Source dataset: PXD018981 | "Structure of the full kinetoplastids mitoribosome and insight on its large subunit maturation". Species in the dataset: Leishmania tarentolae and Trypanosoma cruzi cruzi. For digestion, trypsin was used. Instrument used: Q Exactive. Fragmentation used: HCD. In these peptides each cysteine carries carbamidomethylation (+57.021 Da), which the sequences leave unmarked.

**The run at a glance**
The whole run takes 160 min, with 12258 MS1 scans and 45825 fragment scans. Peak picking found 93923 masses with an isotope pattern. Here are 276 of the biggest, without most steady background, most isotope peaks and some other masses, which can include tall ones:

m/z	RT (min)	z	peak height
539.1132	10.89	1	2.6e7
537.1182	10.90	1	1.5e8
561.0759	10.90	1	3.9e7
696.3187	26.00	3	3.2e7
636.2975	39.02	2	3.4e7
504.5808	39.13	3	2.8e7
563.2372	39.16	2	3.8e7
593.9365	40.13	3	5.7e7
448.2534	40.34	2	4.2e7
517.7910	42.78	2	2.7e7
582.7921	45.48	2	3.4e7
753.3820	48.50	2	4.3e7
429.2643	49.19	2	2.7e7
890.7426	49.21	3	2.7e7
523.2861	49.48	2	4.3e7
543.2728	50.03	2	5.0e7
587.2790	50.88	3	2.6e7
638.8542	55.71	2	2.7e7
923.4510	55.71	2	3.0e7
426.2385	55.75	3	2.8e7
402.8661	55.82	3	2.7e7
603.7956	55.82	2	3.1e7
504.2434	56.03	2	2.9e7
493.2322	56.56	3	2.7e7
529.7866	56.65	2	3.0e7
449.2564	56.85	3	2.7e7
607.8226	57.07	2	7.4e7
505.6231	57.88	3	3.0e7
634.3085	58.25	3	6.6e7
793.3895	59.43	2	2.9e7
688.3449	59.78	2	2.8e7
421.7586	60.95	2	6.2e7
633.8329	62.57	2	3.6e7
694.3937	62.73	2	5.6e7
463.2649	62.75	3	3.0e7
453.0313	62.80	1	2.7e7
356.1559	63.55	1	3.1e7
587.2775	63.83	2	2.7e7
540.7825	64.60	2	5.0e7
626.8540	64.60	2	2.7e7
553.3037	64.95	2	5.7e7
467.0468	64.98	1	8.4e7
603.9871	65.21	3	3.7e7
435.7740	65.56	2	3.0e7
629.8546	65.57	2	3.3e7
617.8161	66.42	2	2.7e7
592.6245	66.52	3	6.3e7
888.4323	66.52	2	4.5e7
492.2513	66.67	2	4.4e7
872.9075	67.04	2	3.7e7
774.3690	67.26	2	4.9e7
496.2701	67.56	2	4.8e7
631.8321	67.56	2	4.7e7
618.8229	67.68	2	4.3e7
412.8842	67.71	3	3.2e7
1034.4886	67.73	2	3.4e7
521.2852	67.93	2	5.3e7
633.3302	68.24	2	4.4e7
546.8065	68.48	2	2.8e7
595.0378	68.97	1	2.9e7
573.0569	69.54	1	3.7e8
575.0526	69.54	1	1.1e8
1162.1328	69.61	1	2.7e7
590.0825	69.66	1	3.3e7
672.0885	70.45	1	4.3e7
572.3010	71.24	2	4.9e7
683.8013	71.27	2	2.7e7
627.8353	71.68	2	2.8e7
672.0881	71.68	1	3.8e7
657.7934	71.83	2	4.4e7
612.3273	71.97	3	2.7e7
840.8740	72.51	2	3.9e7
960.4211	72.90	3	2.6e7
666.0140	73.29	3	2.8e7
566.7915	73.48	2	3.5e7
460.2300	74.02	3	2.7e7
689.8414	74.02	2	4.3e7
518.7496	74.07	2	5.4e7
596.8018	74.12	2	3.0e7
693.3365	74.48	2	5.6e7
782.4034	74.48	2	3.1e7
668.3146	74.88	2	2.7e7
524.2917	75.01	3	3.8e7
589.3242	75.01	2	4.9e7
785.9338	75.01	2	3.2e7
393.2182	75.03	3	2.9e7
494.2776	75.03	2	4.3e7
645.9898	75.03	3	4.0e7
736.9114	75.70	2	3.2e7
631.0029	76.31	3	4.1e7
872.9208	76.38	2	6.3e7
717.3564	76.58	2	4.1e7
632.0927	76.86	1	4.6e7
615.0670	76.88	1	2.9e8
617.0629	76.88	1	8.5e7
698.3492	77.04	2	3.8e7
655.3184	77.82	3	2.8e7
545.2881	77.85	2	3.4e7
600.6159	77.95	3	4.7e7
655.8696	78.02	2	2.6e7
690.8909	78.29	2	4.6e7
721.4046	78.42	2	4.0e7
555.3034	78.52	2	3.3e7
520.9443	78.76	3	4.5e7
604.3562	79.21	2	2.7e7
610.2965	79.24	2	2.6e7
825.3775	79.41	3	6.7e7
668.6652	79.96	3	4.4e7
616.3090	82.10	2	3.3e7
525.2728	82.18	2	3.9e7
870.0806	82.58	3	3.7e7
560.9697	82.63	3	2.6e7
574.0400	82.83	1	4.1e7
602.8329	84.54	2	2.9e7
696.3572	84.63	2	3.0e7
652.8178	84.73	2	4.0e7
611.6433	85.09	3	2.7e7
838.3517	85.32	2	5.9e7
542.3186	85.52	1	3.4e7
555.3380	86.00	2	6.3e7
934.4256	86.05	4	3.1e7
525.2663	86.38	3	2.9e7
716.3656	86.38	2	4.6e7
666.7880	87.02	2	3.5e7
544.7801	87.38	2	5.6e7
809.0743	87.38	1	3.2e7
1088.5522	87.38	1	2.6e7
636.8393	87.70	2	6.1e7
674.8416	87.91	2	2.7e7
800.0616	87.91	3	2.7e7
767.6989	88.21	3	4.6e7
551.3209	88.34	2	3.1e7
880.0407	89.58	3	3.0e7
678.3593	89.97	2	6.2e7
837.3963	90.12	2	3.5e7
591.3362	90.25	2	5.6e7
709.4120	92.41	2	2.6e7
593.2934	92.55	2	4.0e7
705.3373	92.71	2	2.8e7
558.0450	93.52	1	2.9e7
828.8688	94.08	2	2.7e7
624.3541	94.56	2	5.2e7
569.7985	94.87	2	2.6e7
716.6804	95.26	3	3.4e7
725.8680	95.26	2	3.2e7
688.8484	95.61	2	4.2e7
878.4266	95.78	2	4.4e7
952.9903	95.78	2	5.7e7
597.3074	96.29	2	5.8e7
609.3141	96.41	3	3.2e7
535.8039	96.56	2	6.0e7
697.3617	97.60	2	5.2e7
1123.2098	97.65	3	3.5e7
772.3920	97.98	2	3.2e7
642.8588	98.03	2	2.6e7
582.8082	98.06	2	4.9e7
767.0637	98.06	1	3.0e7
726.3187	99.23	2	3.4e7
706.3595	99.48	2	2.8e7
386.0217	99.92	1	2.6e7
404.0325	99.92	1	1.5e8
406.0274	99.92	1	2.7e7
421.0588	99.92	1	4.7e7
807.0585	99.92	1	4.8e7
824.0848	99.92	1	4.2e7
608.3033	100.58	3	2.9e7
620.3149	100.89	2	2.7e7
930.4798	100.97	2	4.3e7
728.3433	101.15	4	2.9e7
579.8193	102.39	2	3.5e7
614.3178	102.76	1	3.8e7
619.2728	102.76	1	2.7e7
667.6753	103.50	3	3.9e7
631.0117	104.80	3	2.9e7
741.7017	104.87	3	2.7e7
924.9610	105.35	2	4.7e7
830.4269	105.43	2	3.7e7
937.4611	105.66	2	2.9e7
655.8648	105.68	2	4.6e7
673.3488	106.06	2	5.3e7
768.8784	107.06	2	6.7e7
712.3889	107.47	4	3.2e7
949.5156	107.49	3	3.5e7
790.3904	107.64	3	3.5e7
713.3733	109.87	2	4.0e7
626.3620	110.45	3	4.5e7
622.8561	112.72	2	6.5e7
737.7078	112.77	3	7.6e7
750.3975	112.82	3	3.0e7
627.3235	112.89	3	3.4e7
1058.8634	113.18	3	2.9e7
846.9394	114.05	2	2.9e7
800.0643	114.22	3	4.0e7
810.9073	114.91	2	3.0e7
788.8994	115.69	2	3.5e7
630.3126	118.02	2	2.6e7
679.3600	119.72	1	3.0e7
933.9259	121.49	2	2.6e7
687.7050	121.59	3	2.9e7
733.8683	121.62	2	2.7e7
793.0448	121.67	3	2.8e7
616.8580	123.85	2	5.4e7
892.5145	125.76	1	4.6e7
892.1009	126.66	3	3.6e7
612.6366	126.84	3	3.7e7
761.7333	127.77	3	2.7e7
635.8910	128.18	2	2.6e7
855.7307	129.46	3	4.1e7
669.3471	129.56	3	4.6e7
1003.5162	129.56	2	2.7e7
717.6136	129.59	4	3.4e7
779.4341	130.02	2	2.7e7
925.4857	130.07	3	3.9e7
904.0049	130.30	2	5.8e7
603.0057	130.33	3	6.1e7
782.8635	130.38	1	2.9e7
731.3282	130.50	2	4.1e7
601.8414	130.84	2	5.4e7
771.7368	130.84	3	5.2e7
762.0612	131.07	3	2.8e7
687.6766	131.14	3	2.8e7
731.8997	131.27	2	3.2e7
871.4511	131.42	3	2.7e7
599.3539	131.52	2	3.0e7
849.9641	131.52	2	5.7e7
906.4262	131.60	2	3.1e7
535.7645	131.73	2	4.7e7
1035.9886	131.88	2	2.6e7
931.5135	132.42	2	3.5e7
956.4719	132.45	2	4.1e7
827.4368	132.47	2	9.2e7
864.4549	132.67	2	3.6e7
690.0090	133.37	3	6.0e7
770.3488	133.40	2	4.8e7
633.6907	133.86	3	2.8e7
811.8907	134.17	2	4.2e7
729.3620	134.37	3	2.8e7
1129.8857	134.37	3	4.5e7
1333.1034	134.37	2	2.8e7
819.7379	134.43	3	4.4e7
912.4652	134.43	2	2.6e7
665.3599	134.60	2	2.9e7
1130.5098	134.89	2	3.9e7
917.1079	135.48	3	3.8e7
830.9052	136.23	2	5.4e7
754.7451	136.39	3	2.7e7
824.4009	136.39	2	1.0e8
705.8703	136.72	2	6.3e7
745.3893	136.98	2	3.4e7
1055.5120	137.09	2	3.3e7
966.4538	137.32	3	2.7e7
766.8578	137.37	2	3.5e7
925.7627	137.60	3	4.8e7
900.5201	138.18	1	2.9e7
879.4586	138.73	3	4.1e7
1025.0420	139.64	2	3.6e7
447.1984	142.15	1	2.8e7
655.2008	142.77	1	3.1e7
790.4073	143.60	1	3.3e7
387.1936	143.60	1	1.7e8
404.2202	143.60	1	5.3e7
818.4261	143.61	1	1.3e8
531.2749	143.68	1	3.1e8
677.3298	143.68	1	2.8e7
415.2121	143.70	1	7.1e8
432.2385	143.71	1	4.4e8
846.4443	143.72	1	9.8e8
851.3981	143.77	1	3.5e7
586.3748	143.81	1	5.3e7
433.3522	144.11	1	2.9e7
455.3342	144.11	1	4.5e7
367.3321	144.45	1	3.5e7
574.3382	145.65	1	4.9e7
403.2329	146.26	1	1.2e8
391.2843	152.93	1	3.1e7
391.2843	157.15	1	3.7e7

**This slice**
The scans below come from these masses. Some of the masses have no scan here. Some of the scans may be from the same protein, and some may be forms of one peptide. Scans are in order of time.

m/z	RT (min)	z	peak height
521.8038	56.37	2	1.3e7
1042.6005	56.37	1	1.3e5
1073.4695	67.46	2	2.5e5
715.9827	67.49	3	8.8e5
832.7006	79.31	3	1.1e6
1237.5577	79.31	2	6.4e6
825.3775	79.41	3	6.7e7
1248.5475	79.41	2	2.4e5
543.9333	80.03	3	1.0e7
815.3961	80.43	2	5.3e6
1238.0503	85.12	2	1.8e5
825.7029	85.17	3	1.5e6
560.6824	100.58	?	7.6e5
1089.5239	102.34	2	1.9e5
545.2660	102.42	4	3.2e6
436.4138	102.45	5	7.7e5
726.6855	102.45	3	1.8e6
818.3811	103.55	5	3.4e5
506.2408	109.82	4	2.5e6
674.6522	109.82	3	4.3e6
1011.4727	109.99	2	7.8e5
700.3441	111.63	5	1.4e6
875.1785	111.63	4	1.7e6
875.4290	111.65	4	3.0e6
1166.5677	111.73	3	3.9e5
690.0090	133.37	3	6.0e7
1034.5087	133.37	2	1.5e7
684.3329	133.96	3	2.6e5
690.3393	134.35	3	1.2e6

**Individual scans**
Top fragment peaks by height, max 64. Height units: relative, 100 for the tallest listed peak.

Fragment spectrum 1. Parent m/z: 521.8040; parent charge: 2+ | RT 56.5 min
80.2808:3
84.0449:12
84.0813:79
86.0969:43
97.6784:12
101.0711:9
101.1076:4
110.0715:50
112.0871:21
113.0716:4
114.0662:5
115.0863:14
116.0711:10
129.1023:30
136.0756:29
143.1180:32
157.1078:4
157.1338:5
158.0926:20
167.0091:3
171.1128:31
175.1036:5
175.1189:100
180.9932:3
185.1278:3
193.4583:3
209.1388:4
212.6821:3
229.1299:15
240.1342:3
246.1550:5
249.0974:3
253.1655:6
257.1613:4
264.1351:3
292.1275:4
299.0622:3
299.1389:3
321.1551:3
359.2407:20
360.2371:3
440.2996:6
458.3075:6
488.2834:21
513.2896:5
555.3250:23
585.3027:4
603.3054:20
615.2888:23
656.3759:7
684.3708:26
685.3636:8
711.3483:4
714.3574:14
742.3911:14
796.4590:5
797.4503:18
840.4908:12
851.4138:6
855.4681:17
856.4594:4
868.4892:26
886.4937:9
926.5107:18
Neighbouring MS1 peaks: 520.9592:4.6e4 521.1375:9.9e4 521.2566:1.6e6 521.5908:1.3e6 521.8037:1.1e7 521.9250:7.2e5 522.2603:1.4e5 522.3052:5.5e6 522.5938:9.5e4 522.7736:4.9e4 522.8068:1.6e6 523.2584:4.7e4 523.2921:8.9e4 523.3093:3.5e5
Call: VALRDELAR (confidence 0.99)
Interpreted peaks:
84.0449	imm. E-H2O
86.0969	imm. L/I
112.0871	imm. R-NH3
143.1180	a2
157.1078	y1-H2O
157.1338	int AL-CO
158.0926	y1-NH3
171.1128	b2
175.1189	y1
185.1278	int AL
229.1299	y2-NH3
246.1550	y2
359.2407	y3
440.2996	b4
488.2834	y4
513.2896	prec-NH3++
555.3250	b5
585.3027	y5-H2O
603.3054	y5
656.3759	a6
684.3708	b6
742.3911	y6-NH3
797.4503	b7
840.4908	a8
855.4681	y7-NH3
868.4892	b8
926.5107	y8-NH3
Likely also present: KQYYQHVYNYR (3+, m/z 521.26): b2 257.1613, y4 615.2888, b5 711.3483, y5 714.3574, y6 851.4138

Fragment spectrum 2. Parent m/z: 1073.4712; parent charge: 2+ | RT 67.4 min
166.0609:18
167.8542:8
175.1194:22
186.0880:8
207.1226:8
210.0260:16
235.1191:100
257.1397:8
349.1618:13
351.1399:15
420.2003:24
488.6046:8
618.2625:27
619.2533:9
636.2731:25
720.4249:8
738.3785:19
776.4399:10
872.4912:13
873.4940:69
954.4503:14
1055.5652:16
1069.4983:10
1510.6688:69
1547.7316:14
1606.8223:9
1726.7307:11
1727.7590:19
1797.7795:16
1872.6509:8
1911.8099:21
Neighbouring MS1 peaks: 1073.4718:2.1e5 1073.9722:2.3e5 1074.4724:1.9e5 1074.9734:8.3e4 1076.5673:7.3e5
Call: PHNASEPTQDDTDYLSAER (confidence 0.90)
Interpreted peaks:
175.1194	y1
186.0880	int NA
207.1226	a2
235.1191	b2
349.1618	b3
420.2003	b4
618.2625	b6-H2O
619.2533	b6-NH3
636.2731	b6
738.3785	y6
954.4503	y8
1510.6688	y13
1726.7307	y15
1797.7795	y16
1911.8099	y17

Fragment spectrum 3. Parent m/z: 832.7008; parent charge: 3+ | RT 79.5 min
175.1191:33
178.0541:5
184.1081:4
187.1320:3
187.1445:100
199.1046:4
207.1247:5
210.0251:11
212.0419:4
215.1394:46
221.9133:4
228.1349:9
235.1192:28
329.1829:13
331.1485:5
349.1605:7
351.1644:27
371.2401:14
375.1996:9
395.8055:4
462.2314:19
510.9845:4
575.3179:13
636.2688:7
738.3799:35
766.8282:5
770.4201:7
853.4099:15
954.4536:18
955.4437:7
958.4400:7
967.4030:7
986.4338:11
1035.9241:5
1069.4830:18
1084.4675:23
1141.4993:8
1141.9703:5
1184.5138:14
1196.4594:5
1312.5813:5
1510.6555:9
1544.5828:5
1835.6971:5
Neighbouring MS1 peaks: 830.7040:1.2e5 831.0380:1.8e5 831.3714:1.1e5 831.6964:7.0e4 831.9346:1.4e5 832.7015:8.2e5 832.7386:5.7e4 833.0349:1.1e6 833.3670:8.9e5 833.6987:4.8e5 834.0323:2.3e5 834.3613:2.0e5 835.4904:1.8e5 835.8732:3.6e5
Relative to scan 2, this peptide measures about 350.15 Da heavier. Shared peaks include that scan's y1, y6, y8 and y13. Moved by the same mass: that scan's b6 to 986.4338 (b9 here).
Call: TLNPHNASEPTQDDTDYLSAER with a sodium ion in place of a proton (+21.982 Da); the site is not settled (confidence 0.90)
Interpreted peaks:
175.1191	y1
187.1445	a2
207.1247	int PH-CO
215.1394	b2
228.1349	int LN
235.1192	int PH
329.1829	b3
349.1605	int NPH
375.1996	y3
462.2314	y4
575.3179	y5
738.3799	y6
853.4099	y7
954.4536	y8
958.4400	a9
967.4030	y17++
986.4338	b9
1035.9241	y18++
1069.4830	y9
1084.4675	y19++
1141.4993	y20++
1312.5813	b12
1510.6555	y13

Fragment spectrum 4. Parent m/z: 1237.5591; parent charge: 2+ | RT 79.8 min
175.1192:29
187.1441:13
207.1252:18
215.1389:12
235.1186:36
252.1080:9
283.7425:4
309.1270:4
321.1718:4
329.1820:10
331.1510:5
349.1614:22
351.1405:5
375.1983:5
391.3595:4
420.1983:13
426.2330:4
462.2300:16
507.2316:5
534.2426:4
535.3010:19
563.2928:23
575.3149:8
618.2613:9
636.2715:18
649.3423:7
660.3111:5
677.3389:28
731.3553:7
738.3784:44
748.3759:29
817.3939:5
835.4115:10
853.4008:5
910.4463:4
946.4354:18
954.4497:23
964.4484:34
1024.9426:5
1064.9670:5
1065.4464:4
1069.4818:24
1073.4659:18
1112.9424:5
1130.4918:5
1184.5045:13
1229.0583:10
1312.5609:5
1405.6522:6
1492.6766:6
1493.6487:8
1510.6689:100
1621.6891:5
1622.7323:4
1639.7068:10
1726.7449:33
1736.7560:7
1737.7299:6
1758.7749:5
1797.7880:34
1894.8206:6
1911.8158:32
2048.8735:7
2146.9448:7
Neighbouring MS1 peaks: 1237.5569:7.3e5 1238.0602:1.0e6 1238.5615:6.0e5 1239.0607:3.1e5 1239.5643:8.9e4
Compared with scan 3, the neutral mass is about 21.98 Da lighter. Shared peaks include scan 3's y3, y4, y5, y6, y7, y8, y9 and y13. Moved by the same mass, divided by the ion's charge: that scan's b9 to 964.4484, y18++ to 1024.9426, y19++ to 1073.4659, y20++ to 1130.4918.
Call: TLNPHNASEPTQDDTDYLSAER (confidence 0.99)
Interpreted peaks:
175.1192	y1
187.1441	a2
207.1252	int PH-CO
215.1389	b2
235.1186	int PH
252.1080	int HN
329.1820	b3
349.1614	int NPH
375.1983	y3
420.1983	int PHNA
426.2330	b4
462.2300	y4
507.2316	int PHNAS
535.3010	a5
563.2928	b5
575.3149	y5
636.2715	int PHNASE
649.3423	a6
660.3111	b6-NH3
677.3389	b6
731.3553	b7-NH3
738.3784	y6
748.3759	b7
817.3939	b8-H2O
835.4115	b8
853.4008	y7
946.4354	b9-H2O
954.4497	y8
964.4484	b9
1024.9426	y18++
1064.9670	y19-NH3++
1069.4818	y9
1073.4659	y19++
1130.4918	y20++
1184.5045	y10
1229.0583	prec-NH3++
1312.5609	y11
1405.6522	b13
1492.6766	y13-H2O
1493.6487	y13-NH3
1510.6689	y13
1621.6891	b15
1639.7068	y14
1726.7449	y15
1736.7560	b16
1797.7880	y16
1894.8206	y17-NH3
1911.8158	y17
2048.8735	y18

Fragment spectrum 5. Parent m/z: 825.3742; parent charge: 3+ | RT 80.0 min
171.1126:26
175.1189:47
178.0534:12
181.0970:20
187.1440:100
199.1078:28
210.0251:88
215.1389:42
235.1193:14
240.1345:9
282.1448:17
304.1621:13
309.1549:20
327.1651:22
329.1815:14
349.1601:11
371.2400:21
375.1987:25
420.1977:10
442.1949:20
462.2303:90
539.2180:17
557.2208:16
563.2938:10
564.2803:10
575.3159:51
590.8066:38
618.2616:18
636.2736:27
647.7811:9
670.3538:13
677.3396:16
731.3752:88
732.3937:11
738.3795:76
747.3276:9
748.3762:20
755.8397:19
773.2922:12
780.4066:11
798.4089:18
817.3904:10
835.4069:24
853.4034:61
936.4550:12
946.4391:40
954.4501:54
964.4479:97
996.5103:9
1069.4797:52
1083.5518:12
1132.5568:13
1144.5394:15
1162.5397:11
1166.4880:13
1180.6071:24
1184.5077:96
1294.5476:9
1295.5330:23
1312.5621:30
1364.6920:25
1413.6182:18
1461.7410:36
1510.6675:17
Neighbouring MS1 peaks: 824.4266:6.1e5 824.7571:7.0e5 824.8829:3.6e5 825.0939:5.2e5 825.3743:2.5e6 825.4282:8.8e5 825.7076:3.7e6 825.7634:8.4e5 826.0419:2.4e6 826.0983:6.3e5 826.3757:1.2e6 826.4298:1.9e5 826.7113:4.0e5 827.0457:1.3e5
Same neutral mass as scan 4, in a different charge state and at about the same time. The peaks in common include that scan's y5, y6, y7, y8, y9, y10, y11 and y13.
Call: TLNPHNASEPTQDDTDYLSAER (confidence 0.99)
Interpreted peaks:
171.1126	int PT-CO
175.1189	y1
181.0970	int PT-H2O
187.1440	a2
199.1078	int PT
215.1389	b2
235.1193	int PH
304.1621	y2
309.1549	int PTQ-H2O
327.1651	int PTQ
329.1815	b3
349.1601	int NPH
375.1987	y3
420.1977	int PHNA
442.1949	int PTQD
462.2303	y4
557.2208	int PTQDD
563.2938	b5
575.3159	y5
636.2736	int PHNASE
647.7811	y11-H2O++
677.3396	b6
738.3795	y6
747.3276	y13-NH3++
748.3762	b7
755.8397	y13++
817.3904	b8-H2O
835.4069	b8
853.4034	y7
936.4550	a9
946.4391	b9-H2O
954.4501	y8
964.4479	b9
1069.4797	y9
1144.5394	b11-H2O
1162.5397	b11
1166.4880	y10-H2O
1184.5077	y10
1294.5476	y11-H2O
1295.5330	y11-NH3
1312.5621	y11
1413.6182	y12
1510.6675	y13

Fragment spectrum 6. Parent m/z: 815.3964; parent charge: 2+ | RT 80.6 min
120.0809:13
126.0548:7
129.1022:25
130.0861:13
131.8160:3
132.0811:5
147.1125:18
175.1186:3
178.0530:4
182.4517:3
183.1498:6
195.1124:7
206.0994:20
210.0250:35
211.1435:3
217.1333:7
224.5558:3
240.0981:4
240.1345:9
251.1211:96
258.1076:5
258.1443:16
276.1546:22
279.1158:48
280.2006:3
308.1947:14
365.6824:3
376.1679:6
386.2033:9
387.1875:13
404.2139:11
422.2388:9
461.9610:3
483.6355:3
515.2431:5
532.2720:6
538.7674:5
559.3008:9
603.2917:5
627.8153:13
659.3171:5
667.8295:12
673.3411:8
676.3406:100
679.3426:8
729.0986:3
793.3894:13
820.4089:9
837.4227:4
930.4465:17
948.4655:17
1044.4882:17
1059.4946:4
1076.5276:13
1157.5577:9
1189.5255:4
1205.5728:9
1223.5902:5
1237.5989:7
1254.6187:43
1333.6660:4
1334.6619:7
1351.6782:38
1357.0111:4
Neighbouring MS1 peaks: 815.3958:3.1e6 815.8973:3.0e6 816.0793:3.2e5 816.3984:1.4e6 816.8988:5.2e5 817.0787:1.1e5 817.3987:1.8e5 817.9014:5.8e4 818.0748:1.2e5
Call: MFPPINHNFQQEK (confidence 0.99)
Interpreted peaks:
120.0809	imm. F
129.1022	y1-H2O
130.0861	y1-NH3
147.1125	y1
183.1498	int PI-CO
195.1124	int PP
211.1435	int PI
240.0981	int QE-H2O
251.1211	a2
258.1076	int QE
258.1443	y2-H2O
276.1546	y2
279.1158	b2
308.1947	int PPI
376.1679	b3
386.2033	y3-H2O
387.1875	y3-NH3
404.2139	y3
422.2388	int PPIN
515.2431	y4-NH3
532.2720	y4
559.3008	int PPINH
627.8153	y10++
667.8295	y11-NH3++
673.3411	int PPINHN
676.3406	y11++
679.3426	y5
793.3894	y6
930.4465	y7
1044.4882	y8
1157.5577	y9
1237.5989	y10-NH3
1254.6187	y10
1333.6660	y11-H2O
1334.6619	y11-NH3
1351.6782	y11

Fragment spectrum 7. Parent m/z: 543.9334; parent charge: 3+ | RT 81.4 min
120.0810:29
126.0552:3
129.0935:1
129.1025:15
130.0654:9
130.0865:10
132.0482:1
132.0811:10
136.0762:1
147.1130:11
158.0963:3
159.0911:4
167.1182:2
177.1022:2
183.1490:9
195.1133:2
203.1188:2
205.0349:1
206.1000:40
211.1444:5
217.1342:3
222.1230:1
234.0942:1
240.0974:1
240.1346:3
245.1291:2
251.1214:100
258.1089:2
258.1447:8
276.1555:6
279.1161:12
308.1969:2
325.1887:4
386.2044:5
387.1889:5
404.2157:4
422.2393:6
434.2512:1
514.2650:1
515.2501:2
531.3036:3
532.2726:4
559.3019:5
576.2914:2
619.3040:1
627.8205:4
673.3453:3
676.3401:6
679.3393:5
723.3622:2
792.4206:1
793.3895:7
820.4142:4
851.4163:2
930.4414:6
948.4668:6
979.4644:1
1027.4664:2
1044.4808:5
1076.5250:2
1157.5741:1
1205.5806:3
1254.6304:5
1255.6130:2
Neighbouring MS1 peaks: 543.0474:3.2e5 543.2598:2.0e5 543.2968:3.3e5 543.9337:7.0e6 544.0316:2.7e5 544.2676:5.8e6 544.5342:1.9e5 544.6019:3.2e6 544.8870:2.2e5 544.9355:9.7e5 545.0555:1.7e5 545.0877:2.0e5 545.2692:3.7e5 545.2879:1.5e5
Same neutral mass as scan 6, at another charge. The peaks in common include that scan's y5, y6, y7, y8, y9, y10, y10++ and y11++.
Call: MFPPINHNFQQEK (confidence 0.99)
Interpreted peaks:
120.0810	imm. F
129.1025	y1-H2O
130.0865	y1-NH3
147.1130	y1
167.1182	int PP-CO
183.1490	int PI-CO
195.1133	int PP
211.1444	int PI
217.1342	int FP-CO
240.0974	int QE-H2O
245.1291	int FP
251.1214	a2
258.1089	int QE
258.1447	y2-H2O
276.1555	y2
279.1161	b2
308.1969	int PPI
325.1887	int PIN
386.2044	y3-H2O
387.1889	y3-NH3
404.2157	y3
422.2393	int PPIN
514.2650	y4-H2O
515.2501	y4-NH3
532.2726	y4
559.3019	int PPINH
576.2914	int PINHN
619.3040	y10-NH3++
627.8205	y10++
673.3453	int PPINHN
676.3401	y11++
679.3393	y5
723.3622	int PINHNF
793.3895	y6
930.4414	y7
1027.4664	y8-NH3
1044.4808	y8
1157.5741	y9
1254.6304	y10

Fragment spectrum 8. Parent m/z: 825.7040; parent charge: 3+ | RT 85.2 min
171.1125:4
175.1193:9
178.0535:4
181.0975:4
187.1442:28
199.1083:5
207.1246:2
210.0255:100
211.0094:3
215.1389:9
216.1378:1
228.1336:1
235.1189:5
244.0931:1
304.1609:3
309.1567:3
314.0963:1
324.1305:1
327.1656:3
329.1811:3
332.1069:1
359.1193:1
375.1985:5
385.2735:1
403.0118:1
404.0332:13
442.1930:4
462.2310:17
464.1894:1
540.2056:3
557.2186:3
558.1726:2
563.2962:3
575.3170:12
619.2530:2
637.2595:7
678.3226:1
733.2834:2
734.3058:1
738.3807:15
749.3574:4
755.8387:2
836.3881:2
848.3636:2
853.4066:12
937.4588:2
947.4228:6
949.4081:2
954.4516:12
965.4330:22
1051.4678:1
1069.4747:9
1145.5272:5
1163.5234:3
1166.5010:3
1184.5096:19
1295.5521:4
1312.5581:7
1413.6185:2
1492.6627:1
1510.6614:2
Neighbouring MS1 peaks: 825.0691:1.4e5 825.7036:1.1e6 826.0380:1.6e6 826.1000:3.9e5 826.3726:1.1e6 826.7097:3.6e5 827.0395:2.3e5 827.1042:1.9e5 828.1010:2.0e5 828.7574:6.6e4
Relative to scan 4, this peptide measures about 0.99 Da heavier. The peaks in common include that scan's y5, y6, y7, y8, y9, y10, y11 and y13. Moved by the same mass: scan 4's b6 to 678.3226, b7 to 749.3574, b8 to 836.3881, b9 to 965.4330.
Call: TLNPHN[Deamidated]ASEPTQDDTDYLSAER (confidence 0.98)
Interpreted peaks:
171.1125	int PT-CO
175.1193	y1
181.0975	int PT-H2O
187.1442	a2
199.1083	int PT
207.1246	int PH-CO
215.1389	b2
228.1336	int LN
235.1189	int PH
244.0931	int QD
304.1609	y2
309.1567	int PTQ-H2O
314.0963	int DDT-H2O
324.1305	int HN[Deamidated]A
327.1656	int PTQ
329.1811	b3
332.1069	int DDT
359.1193	int QDD
375.1985	y3
442.1930	int PTQD
462.2310	y4
464.1894	int NPHN[Deamidated]
557.2186	int PTQDD
563.2962	b5
575.3170	y5
637.2595	int PHN[Deamidated]ASE
678.3226	b6
738.3807	y6
749.3574	b7
755.8387	y13++
836.3881	b8
853.4066	y7
947.4228	b9-H2O
954.4516	y8
965.4330	b9
1051.4678	y9-H2O
1069.4747	y9
1145.5272	b11-H2O
1163.5234	b11
1166.5010	y10-H2O
1184.5096	y10
1295.5521	y11-NH3
1312.5581	y11
1413.6185	y12
1492.6627	y13-H2O
1510.6614	y13

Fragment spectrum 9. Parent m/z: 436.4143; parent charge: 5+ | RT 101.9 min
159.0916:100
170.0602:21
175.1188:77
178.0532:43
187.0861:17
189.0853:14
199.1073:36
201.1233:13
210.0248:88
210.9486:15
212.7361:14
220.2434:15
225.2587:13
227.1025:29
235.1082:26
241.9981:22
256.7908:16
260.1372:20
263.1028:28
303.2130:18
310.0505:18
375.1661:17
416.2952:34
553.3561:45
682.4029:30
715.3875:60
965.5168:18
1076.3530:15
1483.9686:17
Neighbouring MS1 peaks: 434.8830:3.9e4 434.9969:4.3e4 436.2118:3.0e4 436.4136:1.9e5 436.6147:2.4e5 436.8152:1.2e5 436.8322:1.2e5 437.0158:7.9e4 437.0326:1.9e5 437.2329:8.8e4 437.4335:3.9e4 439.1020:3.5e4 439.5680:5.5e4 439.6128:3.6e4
Call: FDTWNEKYEPWEHLKR (confidence 0.90)
Interpreted peaks:
159.0916	imm. W
175.1188	y1
199.1073	int EP-CO
227.1025	int EP
235.1082	a2
263.1028	b2
303.2130	y2
416.2952	y3
553.3561	y4
682.4029	y5
965.5168	y7

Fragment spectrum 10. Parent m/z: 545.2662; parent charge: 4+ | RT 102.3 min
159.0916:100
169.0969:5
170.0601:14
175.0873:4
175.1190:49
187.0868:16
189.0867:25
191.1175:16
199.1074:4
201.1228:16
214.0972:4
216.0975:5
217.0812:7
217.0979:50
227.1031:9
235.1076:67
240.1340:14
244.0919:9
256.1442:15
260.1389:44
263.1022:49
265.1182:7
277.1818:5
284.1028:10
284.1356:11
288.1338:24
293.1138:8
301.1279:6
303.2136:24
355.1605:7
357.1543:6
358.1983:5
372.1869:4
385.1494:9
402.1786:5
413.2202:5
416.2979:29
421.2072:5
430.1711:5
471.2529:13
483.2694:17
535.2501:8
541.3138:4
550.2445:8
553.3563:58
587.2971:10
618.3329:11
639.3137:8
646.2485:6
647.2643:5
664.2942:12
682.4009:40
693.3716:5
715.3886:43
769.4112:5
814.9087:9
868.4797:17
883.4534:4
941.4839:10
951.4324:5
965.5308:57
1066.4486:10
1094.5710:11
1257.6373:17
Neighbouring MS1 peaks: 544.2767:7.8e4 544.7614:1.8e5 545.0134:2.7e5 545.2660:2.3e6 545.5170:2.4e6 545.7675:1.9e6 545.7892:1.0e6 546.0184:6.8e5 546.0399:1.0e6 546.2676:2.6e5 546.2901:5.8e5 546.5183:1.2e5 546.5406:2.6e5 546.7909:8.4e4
Same neutral mass as scan 9, at another charge and at about the same time. Recurring here: that scan's b2, y1, y2, y3, y4, y5 and y7.
Call: FDTWNEKYEPWEHLKR (confidence 0.99)
Interpreted peaks:
159.0916	imm. W
175.1190	y1
189.0867	int DT-CO
199.1074	int EP-CO
216.0975	int NE-CO
217.0812	int DT
227.1031	int EP
235.1076	a2
244.0919	int NE
260.1389	int TW-CO
263.1022	b2
265.1182	int YE-CO
277.1818	y4++
288.1338	int TW
293.1138	int YE
301.1279	int WN
303.2136	y2
372.1869	int NEK
402.1786	int TWN
416.2979	y3
421.2072	int EKY
430.1711	int WNE
483.2694	y7++
535.2501	int NEKY
550.2445	int PWEH
553.3563	y4
639.3137	y14+++
682.4009	y5
693.3716	y10++
814.9087	y12++
868.4797	y6
965.5308	y7
1094.5710	y8
1257.6373	y9

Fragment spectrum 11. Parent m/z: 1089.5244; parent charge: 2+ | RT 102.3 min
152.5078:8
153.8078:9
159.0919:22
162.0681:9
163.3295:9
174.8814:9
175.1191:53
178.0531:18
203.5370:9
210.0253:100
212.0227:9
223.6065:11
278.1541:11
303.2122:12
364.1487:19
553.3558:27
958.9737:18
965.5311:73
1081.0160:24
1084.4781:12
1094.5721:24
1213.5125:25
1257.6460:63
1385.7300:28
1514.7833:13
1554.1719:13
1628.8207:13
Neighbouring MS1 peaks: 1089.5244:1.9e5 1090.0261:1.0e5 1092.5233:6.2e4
The same neutral mass as scan 9, at another charge and at about the same time. Shared peaks include scan 9's y1, y2, y4 and y7.
Call: FDTWNEKYEPWEHLKR (confidence 0.99)
Interpreted peaks:
159.0919	imm. W
175.1191	y1
303.2122	y2
364.1487	b3
553.3558	y4
965.5311	y7
1081.0160	prec-NH3++
1084.4781	b8
1094.5721	y8
1213.5125	b9
1257.6460	y9
1385.7300	y10
1514.7833	y11
1628.8207	y12

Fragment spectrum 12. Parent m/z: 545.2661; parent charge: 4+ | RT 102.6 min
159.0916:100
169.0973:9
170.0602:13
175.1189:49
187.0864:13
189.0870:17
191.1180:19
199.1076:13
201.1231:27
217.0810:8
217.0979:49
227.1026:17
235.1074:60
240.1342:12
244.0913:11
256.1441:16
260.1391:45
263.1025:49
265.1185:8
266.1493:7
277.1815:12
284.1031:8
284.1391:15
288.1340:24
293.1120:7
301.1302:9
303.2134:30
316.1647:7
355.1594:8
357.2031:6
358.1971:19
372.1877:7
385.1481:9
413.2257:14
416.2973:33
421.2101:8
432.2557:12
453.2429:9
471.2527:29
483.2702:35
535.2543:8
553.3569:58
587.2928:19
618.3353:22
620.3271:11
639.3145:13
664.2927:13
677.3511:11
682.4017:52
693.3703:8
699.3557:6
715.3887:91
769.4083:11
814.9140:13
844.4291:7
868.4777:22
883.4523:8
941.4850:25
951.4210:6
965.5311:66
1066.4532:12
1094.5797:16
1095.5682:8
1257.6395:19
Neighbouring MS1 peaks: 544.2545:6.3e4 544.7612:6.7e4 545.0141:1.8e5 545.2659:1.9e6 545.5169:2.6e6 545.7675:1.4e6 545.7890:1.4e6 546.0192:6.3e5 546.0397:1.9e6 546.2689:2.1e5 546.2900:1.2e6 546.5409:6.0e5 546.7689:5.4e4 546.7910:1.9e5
Same neutral mass as scan 9, in a different charge state. Shared peaks include scan 9's b2, y1, y2, y3, y4, y5 and y7.
Call: FDTWNEKYEPWEHLKR (confidence 0.99)
Interpreted peaks:
159.0916	imm. W
175.1189	y1
189.0870	int DT-CO
199.1076	int EP-CO
217.0810	int DT
227.1026	int EP
235.1074	a2
244.0913	int NE
256.1441	int PW-CO
260.1391	int TW-CO
263.1025	b2
265.1185	int YE-CO
277.1815	y4++
284.1391	int PW
288.1340	int TW
293.1120	int YE
301.1302	int WN
303.2134	y2
372.1877	int NEK
416.2973	y3
421.2101	int EKY
483.2702	y7++
535.2543	int NEKY
553.3569	y4
639.3145	y14+++
682.4017	y5
693.3703	y10++
814.9140	y12++
868.4777	y6
965.5311	y7
1066.4532	b8-H2O
1094.5797	y8
1257.6395	y9

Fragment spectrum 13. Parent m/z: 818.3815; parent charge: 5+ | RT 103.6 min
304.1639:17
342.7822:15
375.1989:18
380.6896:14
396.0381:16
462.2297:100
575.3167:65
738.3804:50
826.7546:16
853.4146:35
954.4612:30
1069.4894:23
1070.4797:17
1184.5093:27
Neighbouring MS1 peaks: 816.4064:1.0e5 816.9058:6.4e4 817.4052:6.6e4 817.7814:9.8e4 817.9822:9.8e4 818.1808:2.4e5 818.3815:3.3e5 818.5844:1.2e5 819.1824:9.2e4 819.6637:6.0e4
Call: MFPPINHNFQQEKTLNPHNASEPTQDDTDYLSAER picked at isotope +3 (confidence 0.55); else MFPPINHNFQQEKTLNPHN[Deamidated]ASEPTQDDTDYLSAER picked at isotope +2 (confidence 0.05); else MFPPINHN[Deamidated]FQQEKTLNPHNASEPTQDDTDYLSAER picked at isotope +2 (confidence 0.05); else MFPPIN[Deamidated]HNFQQEKTLNPHNASEPTQDDTDYLSAER picked at isotope +2 (confidence 0.05)
A deamidated peptide is hard to tell from a heavier isotope of the unmodified one.
Interpreted peaks under the best match:
304.1639	y2
375.1989	y3
462.2297	y4
575.3167	y5
738.3804	y6
853.4146	y7
954.4612	y8
1069.4894	y9
1184.5093	y10

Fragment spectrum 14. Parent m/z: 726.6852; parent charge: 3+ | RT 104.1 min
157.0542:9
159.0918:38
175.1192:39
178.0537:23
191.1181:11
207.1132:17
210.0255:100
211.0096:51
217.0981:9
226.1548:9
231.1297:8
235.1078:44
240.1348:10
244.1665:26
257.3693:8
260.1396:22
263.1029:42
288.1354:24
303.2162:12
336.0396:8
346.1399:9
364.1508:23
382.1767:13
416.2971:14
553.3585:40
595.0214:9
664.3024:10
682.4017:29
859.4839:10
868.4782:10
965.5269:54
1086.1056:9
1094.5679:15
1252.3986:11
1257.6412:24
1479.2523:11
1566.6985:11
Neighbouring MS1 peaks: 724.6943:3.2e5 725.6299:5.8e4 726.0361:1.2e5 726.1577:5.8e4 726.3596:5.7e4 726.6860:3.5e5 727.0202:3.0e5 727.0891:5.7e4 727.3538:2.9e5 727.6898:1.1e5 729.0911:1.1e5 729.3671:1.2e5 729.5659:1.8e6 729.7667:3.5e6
Same neutral mass as scan 11, at another charge, but 2 min later. The peaks in common include scan 11's b3, y1, y2, y4, y7, y8 and y9.
Call: FDTWNEKYEPWEHLKR (confidence 0.99)
Interpreted peaks:
159.0918	imm. W
175.1192	y1
235.1078	a2
260.1396	int TW-CO
263.1029	b2
288.1354	int TW
303.2162	y2
346.1399	b3-H2O
364.1508	b3
416.2971	y3
553.3585	y4
682.4017	y5
868.4782	y6
965.5269	y7
1094.5679	y8
1257.6412	y9

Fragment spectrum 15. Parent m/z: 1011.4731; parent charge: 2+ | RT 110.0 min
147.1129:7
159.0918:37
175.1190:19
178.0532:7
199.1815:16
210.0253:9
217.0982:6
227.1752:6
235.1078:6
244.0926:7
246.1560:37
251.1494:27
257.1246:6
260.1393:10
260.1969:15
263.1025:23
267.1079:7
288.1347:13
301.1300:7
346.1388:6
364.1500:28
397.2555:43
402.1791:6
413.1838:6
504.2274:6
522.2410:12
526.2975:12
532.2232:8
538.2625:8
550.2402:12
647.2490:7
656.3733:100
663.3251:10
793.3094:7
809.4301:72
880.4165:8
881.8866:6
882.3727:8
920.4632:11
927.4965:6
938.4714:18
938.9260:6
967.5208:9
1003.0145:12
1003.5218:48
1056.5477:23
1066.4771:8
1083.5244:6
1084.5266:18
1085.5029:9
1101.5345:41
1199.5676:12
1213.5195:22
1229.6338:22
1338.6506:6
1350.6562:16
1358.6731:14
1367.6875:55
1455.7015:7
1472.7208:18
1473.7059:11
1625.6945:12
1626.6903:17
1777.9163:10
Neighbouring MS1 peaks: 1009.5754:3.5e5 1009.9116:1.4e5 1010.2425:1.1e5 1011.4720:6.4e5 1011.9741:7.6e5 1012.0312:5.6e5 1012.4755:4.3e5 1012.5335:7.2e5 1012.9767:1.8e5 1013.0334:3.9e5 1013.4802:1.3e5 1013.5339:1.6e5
Relative to scan 14, the neutral mass is about 156.10 Da lighter. The peaks in common include that scan's b2 and b3. Moved by the same mass: that scan's y2 to 147.1129 (y1 here), y3 to 260.1969 (y2 here), y4 to 397.2555 (y3 here), y5 to 526.2975 (y4 here), y7 to 809.4301 (y6 here).
Call: FDTWNEKYEPWEHLK (confidence 0.99)
Interpreted peaks:
147.1129	y1
159.0918	imm. W
235.1078	a2
244.0926	int NE
251.1494	int HL
260.1393	int TW-CO
260.1969	y2
263.1025	b2
267.1079	int EH
288.1347	int TW
301.1300	int WN
346.1388	b3-H2O
364.1500	b3
397.2555	y3
402.1791	int TWN
413.1838	int EPW
526.2975	y4
532.2232	b4-H2O
550.2402	int PWEH
647.2490	b5-NH3
663.3251	int PWEHL
793.3094	b6
809.4301	y6
920.4632	y7-H2O
938.4714	y7
1083.5244	y8-H2O
1101.5345	y8
1213.5195	b9
1229.6338	y9
1358.6731	y10
1455.7015	y11-NH3
1472.7208	y11
1625.6945	b12
1626.6903	b12 iso1
Likely also present: QQLNALLADERDPLAEAR (2+, m/z 1012.03): y1 175.1190, y2 246.1560, b2 257.1246, y6 656.3733, y8 927.4965, b9 967.5208, y9 1056.5477, b12 1367.6875, b16 1777.9163

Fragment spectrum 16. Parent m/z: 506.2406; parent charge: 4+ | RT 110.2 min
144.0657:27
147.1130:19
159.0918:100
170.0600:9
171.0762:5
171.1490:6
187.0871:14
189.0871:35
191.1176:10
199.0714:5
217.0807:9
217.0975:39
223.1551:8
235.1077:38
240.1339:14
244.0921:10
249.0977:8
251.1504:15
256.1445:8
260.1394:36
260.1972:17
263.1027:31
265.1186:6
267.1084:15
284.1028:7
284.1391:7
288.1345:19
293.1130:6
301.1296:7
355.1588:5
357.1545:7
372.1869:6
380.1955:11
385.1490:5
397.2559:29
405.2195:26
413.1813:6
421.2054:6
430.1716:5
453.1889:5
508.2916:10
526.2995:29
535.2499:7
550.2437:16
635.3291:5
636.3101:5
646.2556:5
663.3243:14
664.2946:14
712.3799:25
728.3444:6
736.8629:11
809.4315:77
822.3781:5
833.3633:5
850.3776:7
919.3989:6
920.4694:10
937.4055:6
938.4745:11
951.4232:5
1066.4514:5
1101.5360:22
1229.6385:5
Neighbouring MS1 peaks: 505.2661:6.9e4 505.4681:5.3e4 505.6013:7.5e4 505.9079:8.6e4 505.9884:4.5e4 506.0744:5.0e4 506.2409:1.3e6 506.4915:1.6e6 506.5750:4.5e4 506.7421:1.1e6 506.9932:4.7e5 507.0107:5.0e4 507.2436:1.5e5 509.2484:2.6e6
Same neutral mass as scan 15, at another charge and at about the same time. Shared peaks include that scan's y1, y2, y3, y4, y6, y7, y8 and y9.
Call: FDTWNEKYEPWEHLK (confidence 0.99)
Interpreted peaks:
147.1130	y1
159.0918	imm. W
189.0871	int DT-CO
199.0714	int DT-H2O
217.0807	int DT
223.1551	int HL-CO
235.1077	a2
244.0921	int NE
249.0977	int EH-H2O
251.1504	int HL
256.1445	int PW-CO
260.1394	int TW-CO
260.1972	y2
263.1027	b2
265.1186	int YE-CO
267.1084	int EH
284.1391	int PW
288.1345	int TW
293.1130	int YE
301.1296	int WN
372.1869	int NEK
380.1955	int EHL
397.2559	y3
405.2195	y6++
413.1813	int EPW
421.2054	int EKY
430.1716	int WNE
453.1889	int WEH
508.2916	y4-H2O
526.2995	y4
535.2499	int NEKY
550.2437	int PWEH
663.3243	int PWEHL
712.3799	y5
728.3444	y11-NH3++
736.8629	y11++
809.4315	y6
920.4694	y7-H2O
938.4745	y7
1101.5360	y8
1229.6385	y9

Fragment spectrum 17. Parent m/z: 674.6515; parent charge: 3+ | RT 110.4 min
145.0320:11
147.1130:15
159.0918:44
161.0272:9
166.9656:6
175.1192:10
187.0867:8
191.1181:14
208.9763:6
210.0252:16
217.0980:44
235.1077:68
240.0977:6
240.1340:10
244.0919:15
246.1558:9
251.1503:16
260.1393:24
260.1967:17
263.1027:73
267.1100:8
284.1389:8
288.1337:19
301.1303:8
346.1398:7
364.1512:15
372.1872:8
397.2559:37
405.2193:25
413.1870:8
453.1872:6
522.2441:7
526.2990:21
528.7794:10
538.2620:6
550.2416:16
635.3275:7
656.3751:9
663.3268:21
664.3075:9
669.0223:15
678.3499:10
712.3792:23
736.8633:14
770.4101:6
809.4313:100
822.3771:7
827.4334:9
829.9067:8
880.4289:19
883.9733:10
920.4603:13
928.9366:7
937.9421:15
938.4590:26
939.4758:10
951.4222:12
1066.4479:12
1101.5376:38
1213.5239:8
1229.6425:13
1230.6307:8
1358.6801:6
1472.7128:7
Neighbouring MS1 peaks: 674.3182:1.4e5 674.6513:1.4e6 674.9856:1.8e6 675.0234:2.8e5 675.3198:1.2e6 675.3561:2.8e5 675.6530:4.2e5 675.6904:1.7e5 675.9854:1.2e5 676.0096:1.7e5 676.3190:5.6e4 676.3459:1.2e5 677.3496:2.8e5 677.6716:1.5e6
The same neutral mass as scan 16, in a different charge state and at about the same time. Shared peaks include that scan's y3, y4, y5, y6, y6++, y8, y9 and y11++.
Call: FDTWNEKYEPWEHLK (confidence 0.99)
Interpreted peaks:
147.1130	y1
159.0918	imm. W
235.1077	a2
244.0919	int NE
251.1503	int HL
260.1393	int TW-CO
260.1967	y2
263.1027	b2
267.1100	int EH
284.1389	int PW
288.1337	int TW
301.1303	int WN
346.1398	b3-H2O
364.1512	b3
372.1872	int NEK
397.2559	y3
405.2193	y6++
453.1872	int WEH
526.2990	y4
550.2416	int PWEH
663.3268	int PWEHL
712.3792	y5
736.8633	y11++
809.4313	y6
829.9067	y12++
880.4289	y13++
920.4603	y7-H2O
928.9366	y14-H2O++
937.9421	y14++
1101.5376	y8
1213.5239	b9
1229.6425	y9
1358.6801	y10
1472.7128	y11

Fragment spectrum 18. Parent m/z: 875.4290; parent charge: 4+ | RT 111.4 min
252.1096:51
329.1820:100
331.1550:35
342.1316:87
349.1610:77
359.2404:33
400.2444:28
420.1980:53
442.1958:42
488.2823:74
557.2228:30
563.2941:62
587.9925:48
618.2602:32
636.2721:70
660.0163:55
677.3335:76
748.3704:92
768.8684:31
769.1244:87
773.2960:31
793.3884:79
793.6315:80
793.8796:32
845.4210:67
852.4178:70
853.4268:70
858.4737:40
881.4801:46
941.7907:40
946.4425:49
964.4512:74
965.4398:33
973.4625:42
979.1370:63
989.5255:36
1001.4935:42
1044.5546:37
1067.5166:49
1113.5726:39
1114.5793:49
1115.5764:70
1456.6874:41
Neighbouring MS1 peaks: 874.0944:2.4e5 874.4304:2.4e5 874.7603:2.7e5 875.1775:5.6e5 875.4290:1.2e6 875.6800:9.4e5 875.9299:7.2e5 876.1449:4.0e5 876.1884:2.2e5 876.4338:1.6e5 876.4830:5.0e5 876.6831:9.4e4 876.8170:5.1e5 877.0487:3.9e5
Call: TLNPHNASEPTQDDTDYLSAERVALRDELAR picked at isotope +1 (confidence 0.90)
Interpreted peaks:
329.1820	b3
349.1610	int NPH
359.2404	y3
400.2444	y10+++
420.1980	int PHNA
442.1958	int PTQD
488.2823	y4
557.2228	int PTQDD
563.2941	b5
587.9925	y15+++
636.2721	int PHNASE
660.0163	y17+++
677.3335	b6
748.3704	b7
845.4210	y22+++
881.4801	y15++
946.4425	b9-H2O
964.4512	b9
979.1370	y26+++
989.5255	y17++

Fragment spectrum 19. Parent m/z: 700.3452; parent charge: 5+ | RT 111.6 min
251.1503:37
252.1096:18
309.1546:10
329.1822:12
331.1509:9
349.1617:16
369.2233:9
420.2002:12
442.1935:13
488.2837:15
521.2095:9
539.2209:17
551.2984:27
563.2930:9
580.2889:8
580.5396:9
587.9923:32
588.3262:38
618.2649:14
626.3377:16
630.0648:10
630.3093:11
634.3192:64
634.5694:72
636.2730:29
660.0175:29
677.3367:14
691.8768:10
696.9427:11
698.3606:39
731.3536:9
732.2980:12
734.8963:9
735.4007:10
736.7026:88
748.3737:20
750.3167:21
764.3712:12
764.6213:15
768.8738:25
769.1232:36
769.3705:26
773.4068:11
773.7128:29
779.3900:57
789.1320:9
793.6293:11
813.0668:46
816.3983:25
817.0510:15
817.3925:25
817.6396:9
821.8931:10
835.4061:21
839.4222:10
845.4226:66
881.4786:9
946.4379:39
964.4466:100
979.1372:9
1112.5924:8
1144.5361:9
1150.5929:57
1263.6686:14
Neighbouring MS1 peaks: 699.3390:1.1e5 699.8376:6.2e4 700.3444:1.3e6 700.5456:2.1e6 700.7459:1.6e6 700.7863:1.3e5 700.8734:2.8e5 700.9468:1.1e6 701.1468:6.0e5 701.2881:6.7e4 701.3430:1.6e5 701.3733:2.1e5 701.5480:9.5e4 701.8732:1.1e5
Relative to scan 4, this peptide measures about 1023.59 Da heavier. Recurring here: that scan's b3, b5, b6, b7, b8 and b9.
Call: TLNPHNASEPTQDDTDYLSAERVALRDELAR (confidence 0.90)
Interpreted peaks:
252.1096	int HN
329.1822	b3
349.1617	int NPH
420.2002	int PHNA
442.1935	int PTQD
488.2837	y4
563.2930	b5
587.9923	y15+++
588.3262	y15+++ iso1
626.3377	y16+++
636.2730	int PHNASE
660.0175	y17+++
677.3367	b6
696.9427	prec-NH3^5
698.3606	y18+++
731.3536	b7-NH3
734.8963	y13-NH3++
735.4007	y13-NH3++ iso1
736.7026	y19+++
748.3737	b7
779.3900	y20+++
813.0668	y21+++
817.3925	b8-H2O
835.4061	b8
845.4226	y22+++
881.4786	y15++
946.4379	b9-H2O
964.4466	b9
979.1372	y26+++
1144.5361	b11-H2O

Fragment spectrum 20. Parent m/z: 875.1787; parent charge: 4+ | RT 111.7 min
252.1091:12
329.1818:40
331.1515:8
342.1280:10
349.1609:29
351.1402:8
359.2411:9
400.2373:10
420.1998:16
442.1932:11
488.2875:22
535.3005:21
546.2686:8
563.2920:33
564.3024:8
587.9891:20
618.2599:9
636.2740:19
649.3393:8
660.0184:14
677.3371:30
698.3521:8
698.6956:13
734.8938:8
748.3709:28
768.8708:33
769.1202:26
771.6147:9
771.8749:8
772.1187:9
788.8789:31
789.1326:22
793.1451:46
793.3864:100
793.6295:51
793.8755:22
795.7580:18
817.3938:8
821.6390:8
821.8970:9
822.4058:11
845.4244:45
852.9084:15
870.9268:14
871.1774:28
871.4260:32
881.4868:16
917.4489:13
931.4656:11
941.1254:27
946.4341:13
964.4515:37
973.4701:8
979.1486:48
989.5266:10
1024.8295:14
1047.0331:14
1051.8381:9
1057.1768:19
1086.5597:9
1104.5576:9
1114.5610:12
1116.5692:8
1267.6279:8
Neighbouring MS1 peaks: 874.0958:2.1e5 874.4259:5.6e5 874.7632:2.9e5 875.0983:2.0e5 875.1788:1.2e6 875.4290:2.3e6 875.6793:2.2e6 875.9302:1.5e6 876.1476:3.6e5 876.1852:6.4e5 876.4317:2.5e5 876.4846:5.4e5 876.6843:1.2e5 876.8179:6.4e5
The same neutral mass as scan 19, at another charge and at about the same time. The peaks in common include that scan's b9, y4, y15++, y15+++, y17+++, y18+++, y22+++ and y26+++.
Call: TLNPHNASEPTQDDTDYLSAERVALRDELAR (confidence 0.90)
Interpreted peaks:
252.1091	int HN
329.1818	b3
349.1609	int NPH
359.2411	y3
400.2373	y10+++
420.1998	int PHNA
442.1932	int PTQD
488.2875	y4
535.3005	a5
546.2686	b5-NH3
563.2920	b5
587.9891	y15+++
636.2740	int PHNASE
649.3393	a6
660.0184	y17+++
677.3371	b6
698.3521	y18+++
734.8938	y13-NH3++
748.3709	b7
817.3938	b8-H2O
845.4244	y22+++
870.9268	prec-NH3++++
871.1774	prec-NH3++++ iso1
871.4260	prec-NH3++++ iso2
881.4868	y15++
917.4489	y24+++
941.1254	y25+++
946.4341	b9-H2O
964.4515	b9
979.1486	y26+++
989.5266	y17++
1024.8295	y27+++
1047.0331	y18++
1057.1768	y28+++
1104.5576	y19++
1267.6279	y22++

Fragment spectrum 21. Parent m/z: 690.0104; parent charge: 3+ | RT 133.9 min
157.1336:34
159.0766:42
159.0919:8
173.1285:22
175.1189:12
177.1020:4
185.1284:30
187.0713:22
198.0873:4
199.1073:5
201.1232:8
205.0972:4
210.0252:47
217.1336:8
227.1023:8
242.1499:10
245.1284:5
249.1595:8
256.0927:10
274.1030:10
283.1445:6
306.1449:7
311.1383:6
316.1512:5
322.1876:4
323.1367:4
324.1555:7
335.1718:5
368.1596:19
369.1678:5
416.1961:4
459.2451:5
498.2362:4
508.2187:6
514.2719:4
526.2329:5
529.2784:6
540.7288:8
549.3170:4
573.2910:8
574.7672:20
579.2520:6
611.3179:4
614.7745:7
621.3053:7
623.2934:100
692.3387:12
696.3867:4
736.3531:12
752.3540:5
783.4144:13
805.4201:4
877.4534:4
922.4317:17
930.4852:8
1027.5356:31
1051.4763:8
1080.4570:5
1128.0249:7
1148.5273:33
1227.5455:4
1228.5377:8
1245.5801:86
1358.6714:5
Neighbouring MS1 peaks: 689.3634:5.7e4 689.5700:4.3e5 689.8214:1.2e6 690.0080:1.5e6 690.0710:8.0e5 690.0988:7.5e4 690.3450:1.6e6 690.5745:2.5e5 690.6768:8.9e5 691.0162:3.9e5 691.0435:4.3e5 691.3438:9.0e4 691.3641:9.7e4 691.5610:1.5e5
Call: LAGTGFYIPPEWYNHFR (confidence 0.99)
Interpreted peaks:
157.1336	a2
159.0766	int GT
159.0919	imm. W
175.1189	y1
177.1020	int GF-CO
185.1284	b2
199.1073	int PE-CO
205.0972	int GF
227.1023	int PE
242.1499	b3
283.1445	int FY-CO
306.1449	int TGF
311.1383	int FY
322.1876	y2
324.1555	int PPE
368.1596	int GFY
459.2451	y3
529.2784	b6-H2O
573.2910	y4
574.7672	y8++
614.7745	y9-NH3++
623.2934	y9++
692.3387	b7-H2O
736.3531	y5
805.4201	b8-H2O
922.4317	y6
1051.4763	y7
1148.5273	y8
1245.5801	y9
1358.6714	y10

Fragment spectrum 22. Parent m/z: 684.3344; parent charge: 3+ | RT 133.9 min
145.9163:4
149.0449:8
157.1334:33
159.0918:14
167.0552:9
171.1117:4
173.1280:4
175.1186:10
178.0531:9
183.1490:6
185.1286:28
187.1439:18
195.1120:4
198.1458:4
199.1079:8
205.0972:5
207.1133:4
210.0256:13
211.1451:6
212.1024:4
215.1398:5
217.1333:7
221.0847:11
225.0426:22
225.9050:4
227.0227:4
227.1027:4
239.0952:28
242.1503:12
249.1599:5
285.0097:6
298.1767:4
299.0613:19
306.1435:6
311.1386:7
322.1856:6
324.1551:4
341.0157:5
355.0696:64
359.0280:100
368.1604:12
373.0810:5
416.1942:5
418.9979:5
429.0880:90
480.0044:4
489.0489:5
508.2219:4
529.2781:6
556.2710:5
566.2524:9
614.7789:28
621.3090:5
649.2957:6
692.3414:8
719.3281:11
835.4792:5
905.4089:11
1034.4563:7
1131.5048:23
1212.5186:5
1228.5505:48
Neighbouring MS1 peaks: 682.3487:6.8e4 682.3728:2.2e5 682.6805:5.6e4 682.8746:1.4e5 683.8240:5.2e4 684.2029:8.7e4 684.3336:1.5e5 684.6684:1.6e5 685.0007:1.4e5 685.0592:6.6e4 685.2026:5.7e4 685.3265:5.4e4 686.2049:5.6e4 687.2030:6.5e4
Compared with scan 21, this peptide measures about 17.03 Da lighter. The peaks in common include scan 21's b2, b3, y1 and y2. Shifted by that mass: scan 21's y4 to 556.2710, y5 to 719.3281, y6 to 905.4089, y7 to 1034.4563, y8 to 1131.5048.
Call: LAGTGFYIPPEWYN[Ammonia-loss]HFR (confidence 0.70)
Interpreted peaks:
157.1334	a2
159.0918	imm. W
175.1186	y1
185.1286	b2
242.1503	b3
306.1435	int TGF
322.1856	y2
324.1551	int PPE
368.1604	int GFY
529.2781	b6-H2O
556.2710	y4
566.2524	y8++
614.7789	y9++
692.3414	b7-H2O
719.3281	y5
905.4089	y6
1034.4563	y7
1131.5048	y8
1228.5505	y9

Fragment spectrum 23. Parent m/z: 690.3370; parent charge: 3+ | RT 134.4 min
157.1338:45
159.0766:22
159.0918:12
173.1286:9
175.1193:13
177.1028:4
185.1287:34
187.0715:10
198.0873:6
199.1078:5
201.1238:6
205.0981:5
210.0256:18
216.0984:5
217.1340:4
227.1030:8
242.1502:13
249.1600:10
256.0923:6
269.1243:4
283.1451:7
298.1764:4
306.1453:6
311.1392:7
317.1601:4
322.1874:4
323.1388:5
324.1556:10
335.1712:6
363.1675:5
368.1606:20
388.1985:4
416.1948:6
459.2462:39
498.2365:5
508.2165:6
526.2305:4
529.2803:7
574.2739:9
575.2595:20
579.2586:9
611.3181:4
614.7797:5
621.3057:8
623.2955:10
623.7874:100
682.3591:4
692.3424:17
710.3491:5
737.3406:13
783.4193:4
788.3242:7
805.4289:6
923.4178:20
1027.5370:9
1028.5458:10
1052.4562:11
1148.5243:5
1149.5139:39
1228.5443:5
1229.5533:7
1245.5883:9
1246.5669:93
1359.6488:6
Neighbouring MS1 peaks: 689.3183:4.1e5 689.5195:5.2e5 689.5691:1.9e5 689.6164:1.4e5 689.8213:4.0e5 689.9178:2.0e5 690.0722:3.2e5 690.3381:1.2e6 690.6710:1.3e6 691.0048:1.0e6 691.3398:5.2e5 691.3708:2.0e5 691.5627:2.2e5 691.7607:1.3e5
Against scan 21, the neutral mass is about 0.98 Da heavier. The peaks in common include scan 21's b2, b3, y1, y2 and y3. Shifted by that mass: scan 21's y4 to 574.2739, y5 to 737.3406, y6 to 923.4178, y7 to 1052.4562, y8 to 1149.5139.
Call: LAGTGFYIPPEWYN[Deamidated]HFR (confidence 0.99)
Interpreted peaks:
157.1338	a2
159.0766	int GT
159.0918	imm. W
175.1193	y1
177.1028	int GF-CO
185.1287	b2
198.0873	int GTG-H2O
199.1078	int PE-CO
205.0981	int GF
216.0984	int GTG
227.1030	int PE
242.1502	b3
283.1451	int FY-CO
306.1453	int TGF
311.1392	int FY
322.1874	y2
324.1556	int PPE
363.1675	int GTGF
368.1606	int GFY
459.2462	y3
529.2803	b6-H2O
574.2739	y4
575.2595	y8++
614.7797	y9-H2O++
623.7874	y9++
682.3591	a7
692.3424	b7-H2O
710.3491	b7
737.3406	y5
788.3242	int PPEWYN[Deamidated]
805.4289	b8-H2O
923.4178	y6
1052.4562	y7
1149.5139	y8
1228.5443	y9-H2O
1229.5533	y9-H2O iso1
1246.5669	y9
1359.6488	y10

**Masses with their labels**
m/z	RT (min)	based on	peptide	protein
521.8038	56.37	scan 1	VALRDELAR	Uncharacterized protein (A0A640KBX9)
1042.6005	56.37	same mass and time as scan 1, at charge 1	VALRDELAR	Uncharacterized protein (A0A640KBX9)
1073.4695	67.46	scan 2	PHNASEPTQDDTDYLSAER	Uncharacterized protein (A0A640KBX9)
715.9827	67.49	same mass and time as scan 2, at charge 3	PHNASEPTQDDTDYLSAER	Uncharacterized protein (A0A640KBX9)
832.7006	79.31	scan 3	TLNPHNASEPTQDDTDYLSAER, carrying a sodium ion in place of a proton (+21.982 Da) at an undetermined site	Uncharacterized protein (A0A640KBX9)
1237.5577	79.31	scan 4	TLNPHNASEPTQDDTDYLSAER	Uncharacterized protein (A0A640KBX9)
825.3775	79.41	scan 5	TLNPHNASEPTQDDTDYLSAER	Uncharacterized protein (A0A640KBX9)
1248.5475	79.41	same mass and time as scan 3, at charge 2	TLNPHNASEPTQDDTDYLSAER, carrying a sodium ion in place of a proton (+21.982 Da) at an undetermined site	Uncharacterized protein (A0A640KBX9)
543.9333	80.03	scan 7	MFPPINHNFQQEK	Uncharacterized protein (A0A640KBX9)
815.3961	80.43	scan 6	MFPPINHNFQQEK	Uncharacterized protein (A0A640KBX9)
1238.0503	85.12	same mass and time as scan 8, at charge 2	TLNPHN[Deamidated]ASEPTQDDTDYLSAER	Uncharacterized protein (A0A640KBX9)
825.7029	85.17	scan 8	TLNPHN[Deamidated]ASEPTQDDTDYLSAER	Uncharacterized protein (A0A640KBX9)
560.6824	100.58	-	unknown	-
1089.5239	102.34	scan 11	FDTWNEKYEPWEHLKR	Uncharacterized protein (A0A640KBX9)
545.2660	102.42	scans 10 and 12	FDTWNEKYEPWEHLKR	Uncharacterized protein (A0A640KBX9)
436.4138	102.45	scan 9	FDTWNEKYEPWEHLKR	Uncharacterized protein (A0A640KBX9)
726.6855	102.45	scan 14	FDTWNEKYEPWEHLKR	Uncharacterized protein (A0A640KBX9)
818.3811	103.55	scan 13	MFPPINHNFQQEKTLNPHNASEPTQDDTDYLSAER picked at isotope +3 (uncertain)	Uncharacterized protein (A0A640KBX9), if the peptide is right
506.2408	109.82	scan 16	FDTWNEKYEPWEHLK	Uncharacterized protein (A0A640KBX9)
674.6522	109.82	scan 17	FDTWNEKYEPWEHLK	Uncharacterized protein (A0A640KBX9)
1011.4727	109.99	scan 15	FDTWNEKYEPWEHLK	Uncharacterized protein (A0A640KBX9)
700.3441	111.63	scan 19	TLNPHNASEPTQDDTDYLSAERVALRDELAR	Uncharacterized protein (A0A640KBX9)
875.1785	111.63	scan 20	TLNPHNASEPTQDDTDYLSAERVALRDELAR	Uncharacterized protein (A0A640KBX9)
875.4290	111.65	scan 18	TLNPHNASEPTQDDTDYLSAERVALRDELAR picked at isotope +1	Uncharacterized protein (A0A640KBX9)
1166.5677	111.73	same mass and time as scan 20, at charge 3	TLNPHNASEPTQDDTDYLSAERVALRDELAR	Uncharacterized protein (A0A640KBX9)
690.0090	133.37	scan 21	LAGTGFYIPPEWYNHFR	Uncharacterized protein (A0A640KBX9)
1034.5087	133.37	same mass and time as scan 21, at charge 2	LAGTGFYIPPEWYNHFR	Uncharacterized protein (A0A640KBX9)
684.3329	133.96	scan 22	LAGTGFYIPPEWYN[Ammonia-loss]HFR (uncertain)	Uncharacterized protein (A0A640KBX9), if the peptide is right
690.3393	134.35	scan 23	LAGTGFYIPPEWYN[Deamidated]HFR	Uncharacterized protein (A0A640KBX9)

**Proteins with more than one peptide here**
- Scans 1, 2, 3, 4, 5, 6, 7, 8, 9, 10, 11, 12, 14, 15, 16, 17, 18, 19, 20, 21 and 23: 8 peptides of Uncharacterized protein (LtaPh_1500700, A0A640KBX9). These scans cover residues 21-36 and 40-100 of its 320 residues. Scans 13 and 22 may belong here too.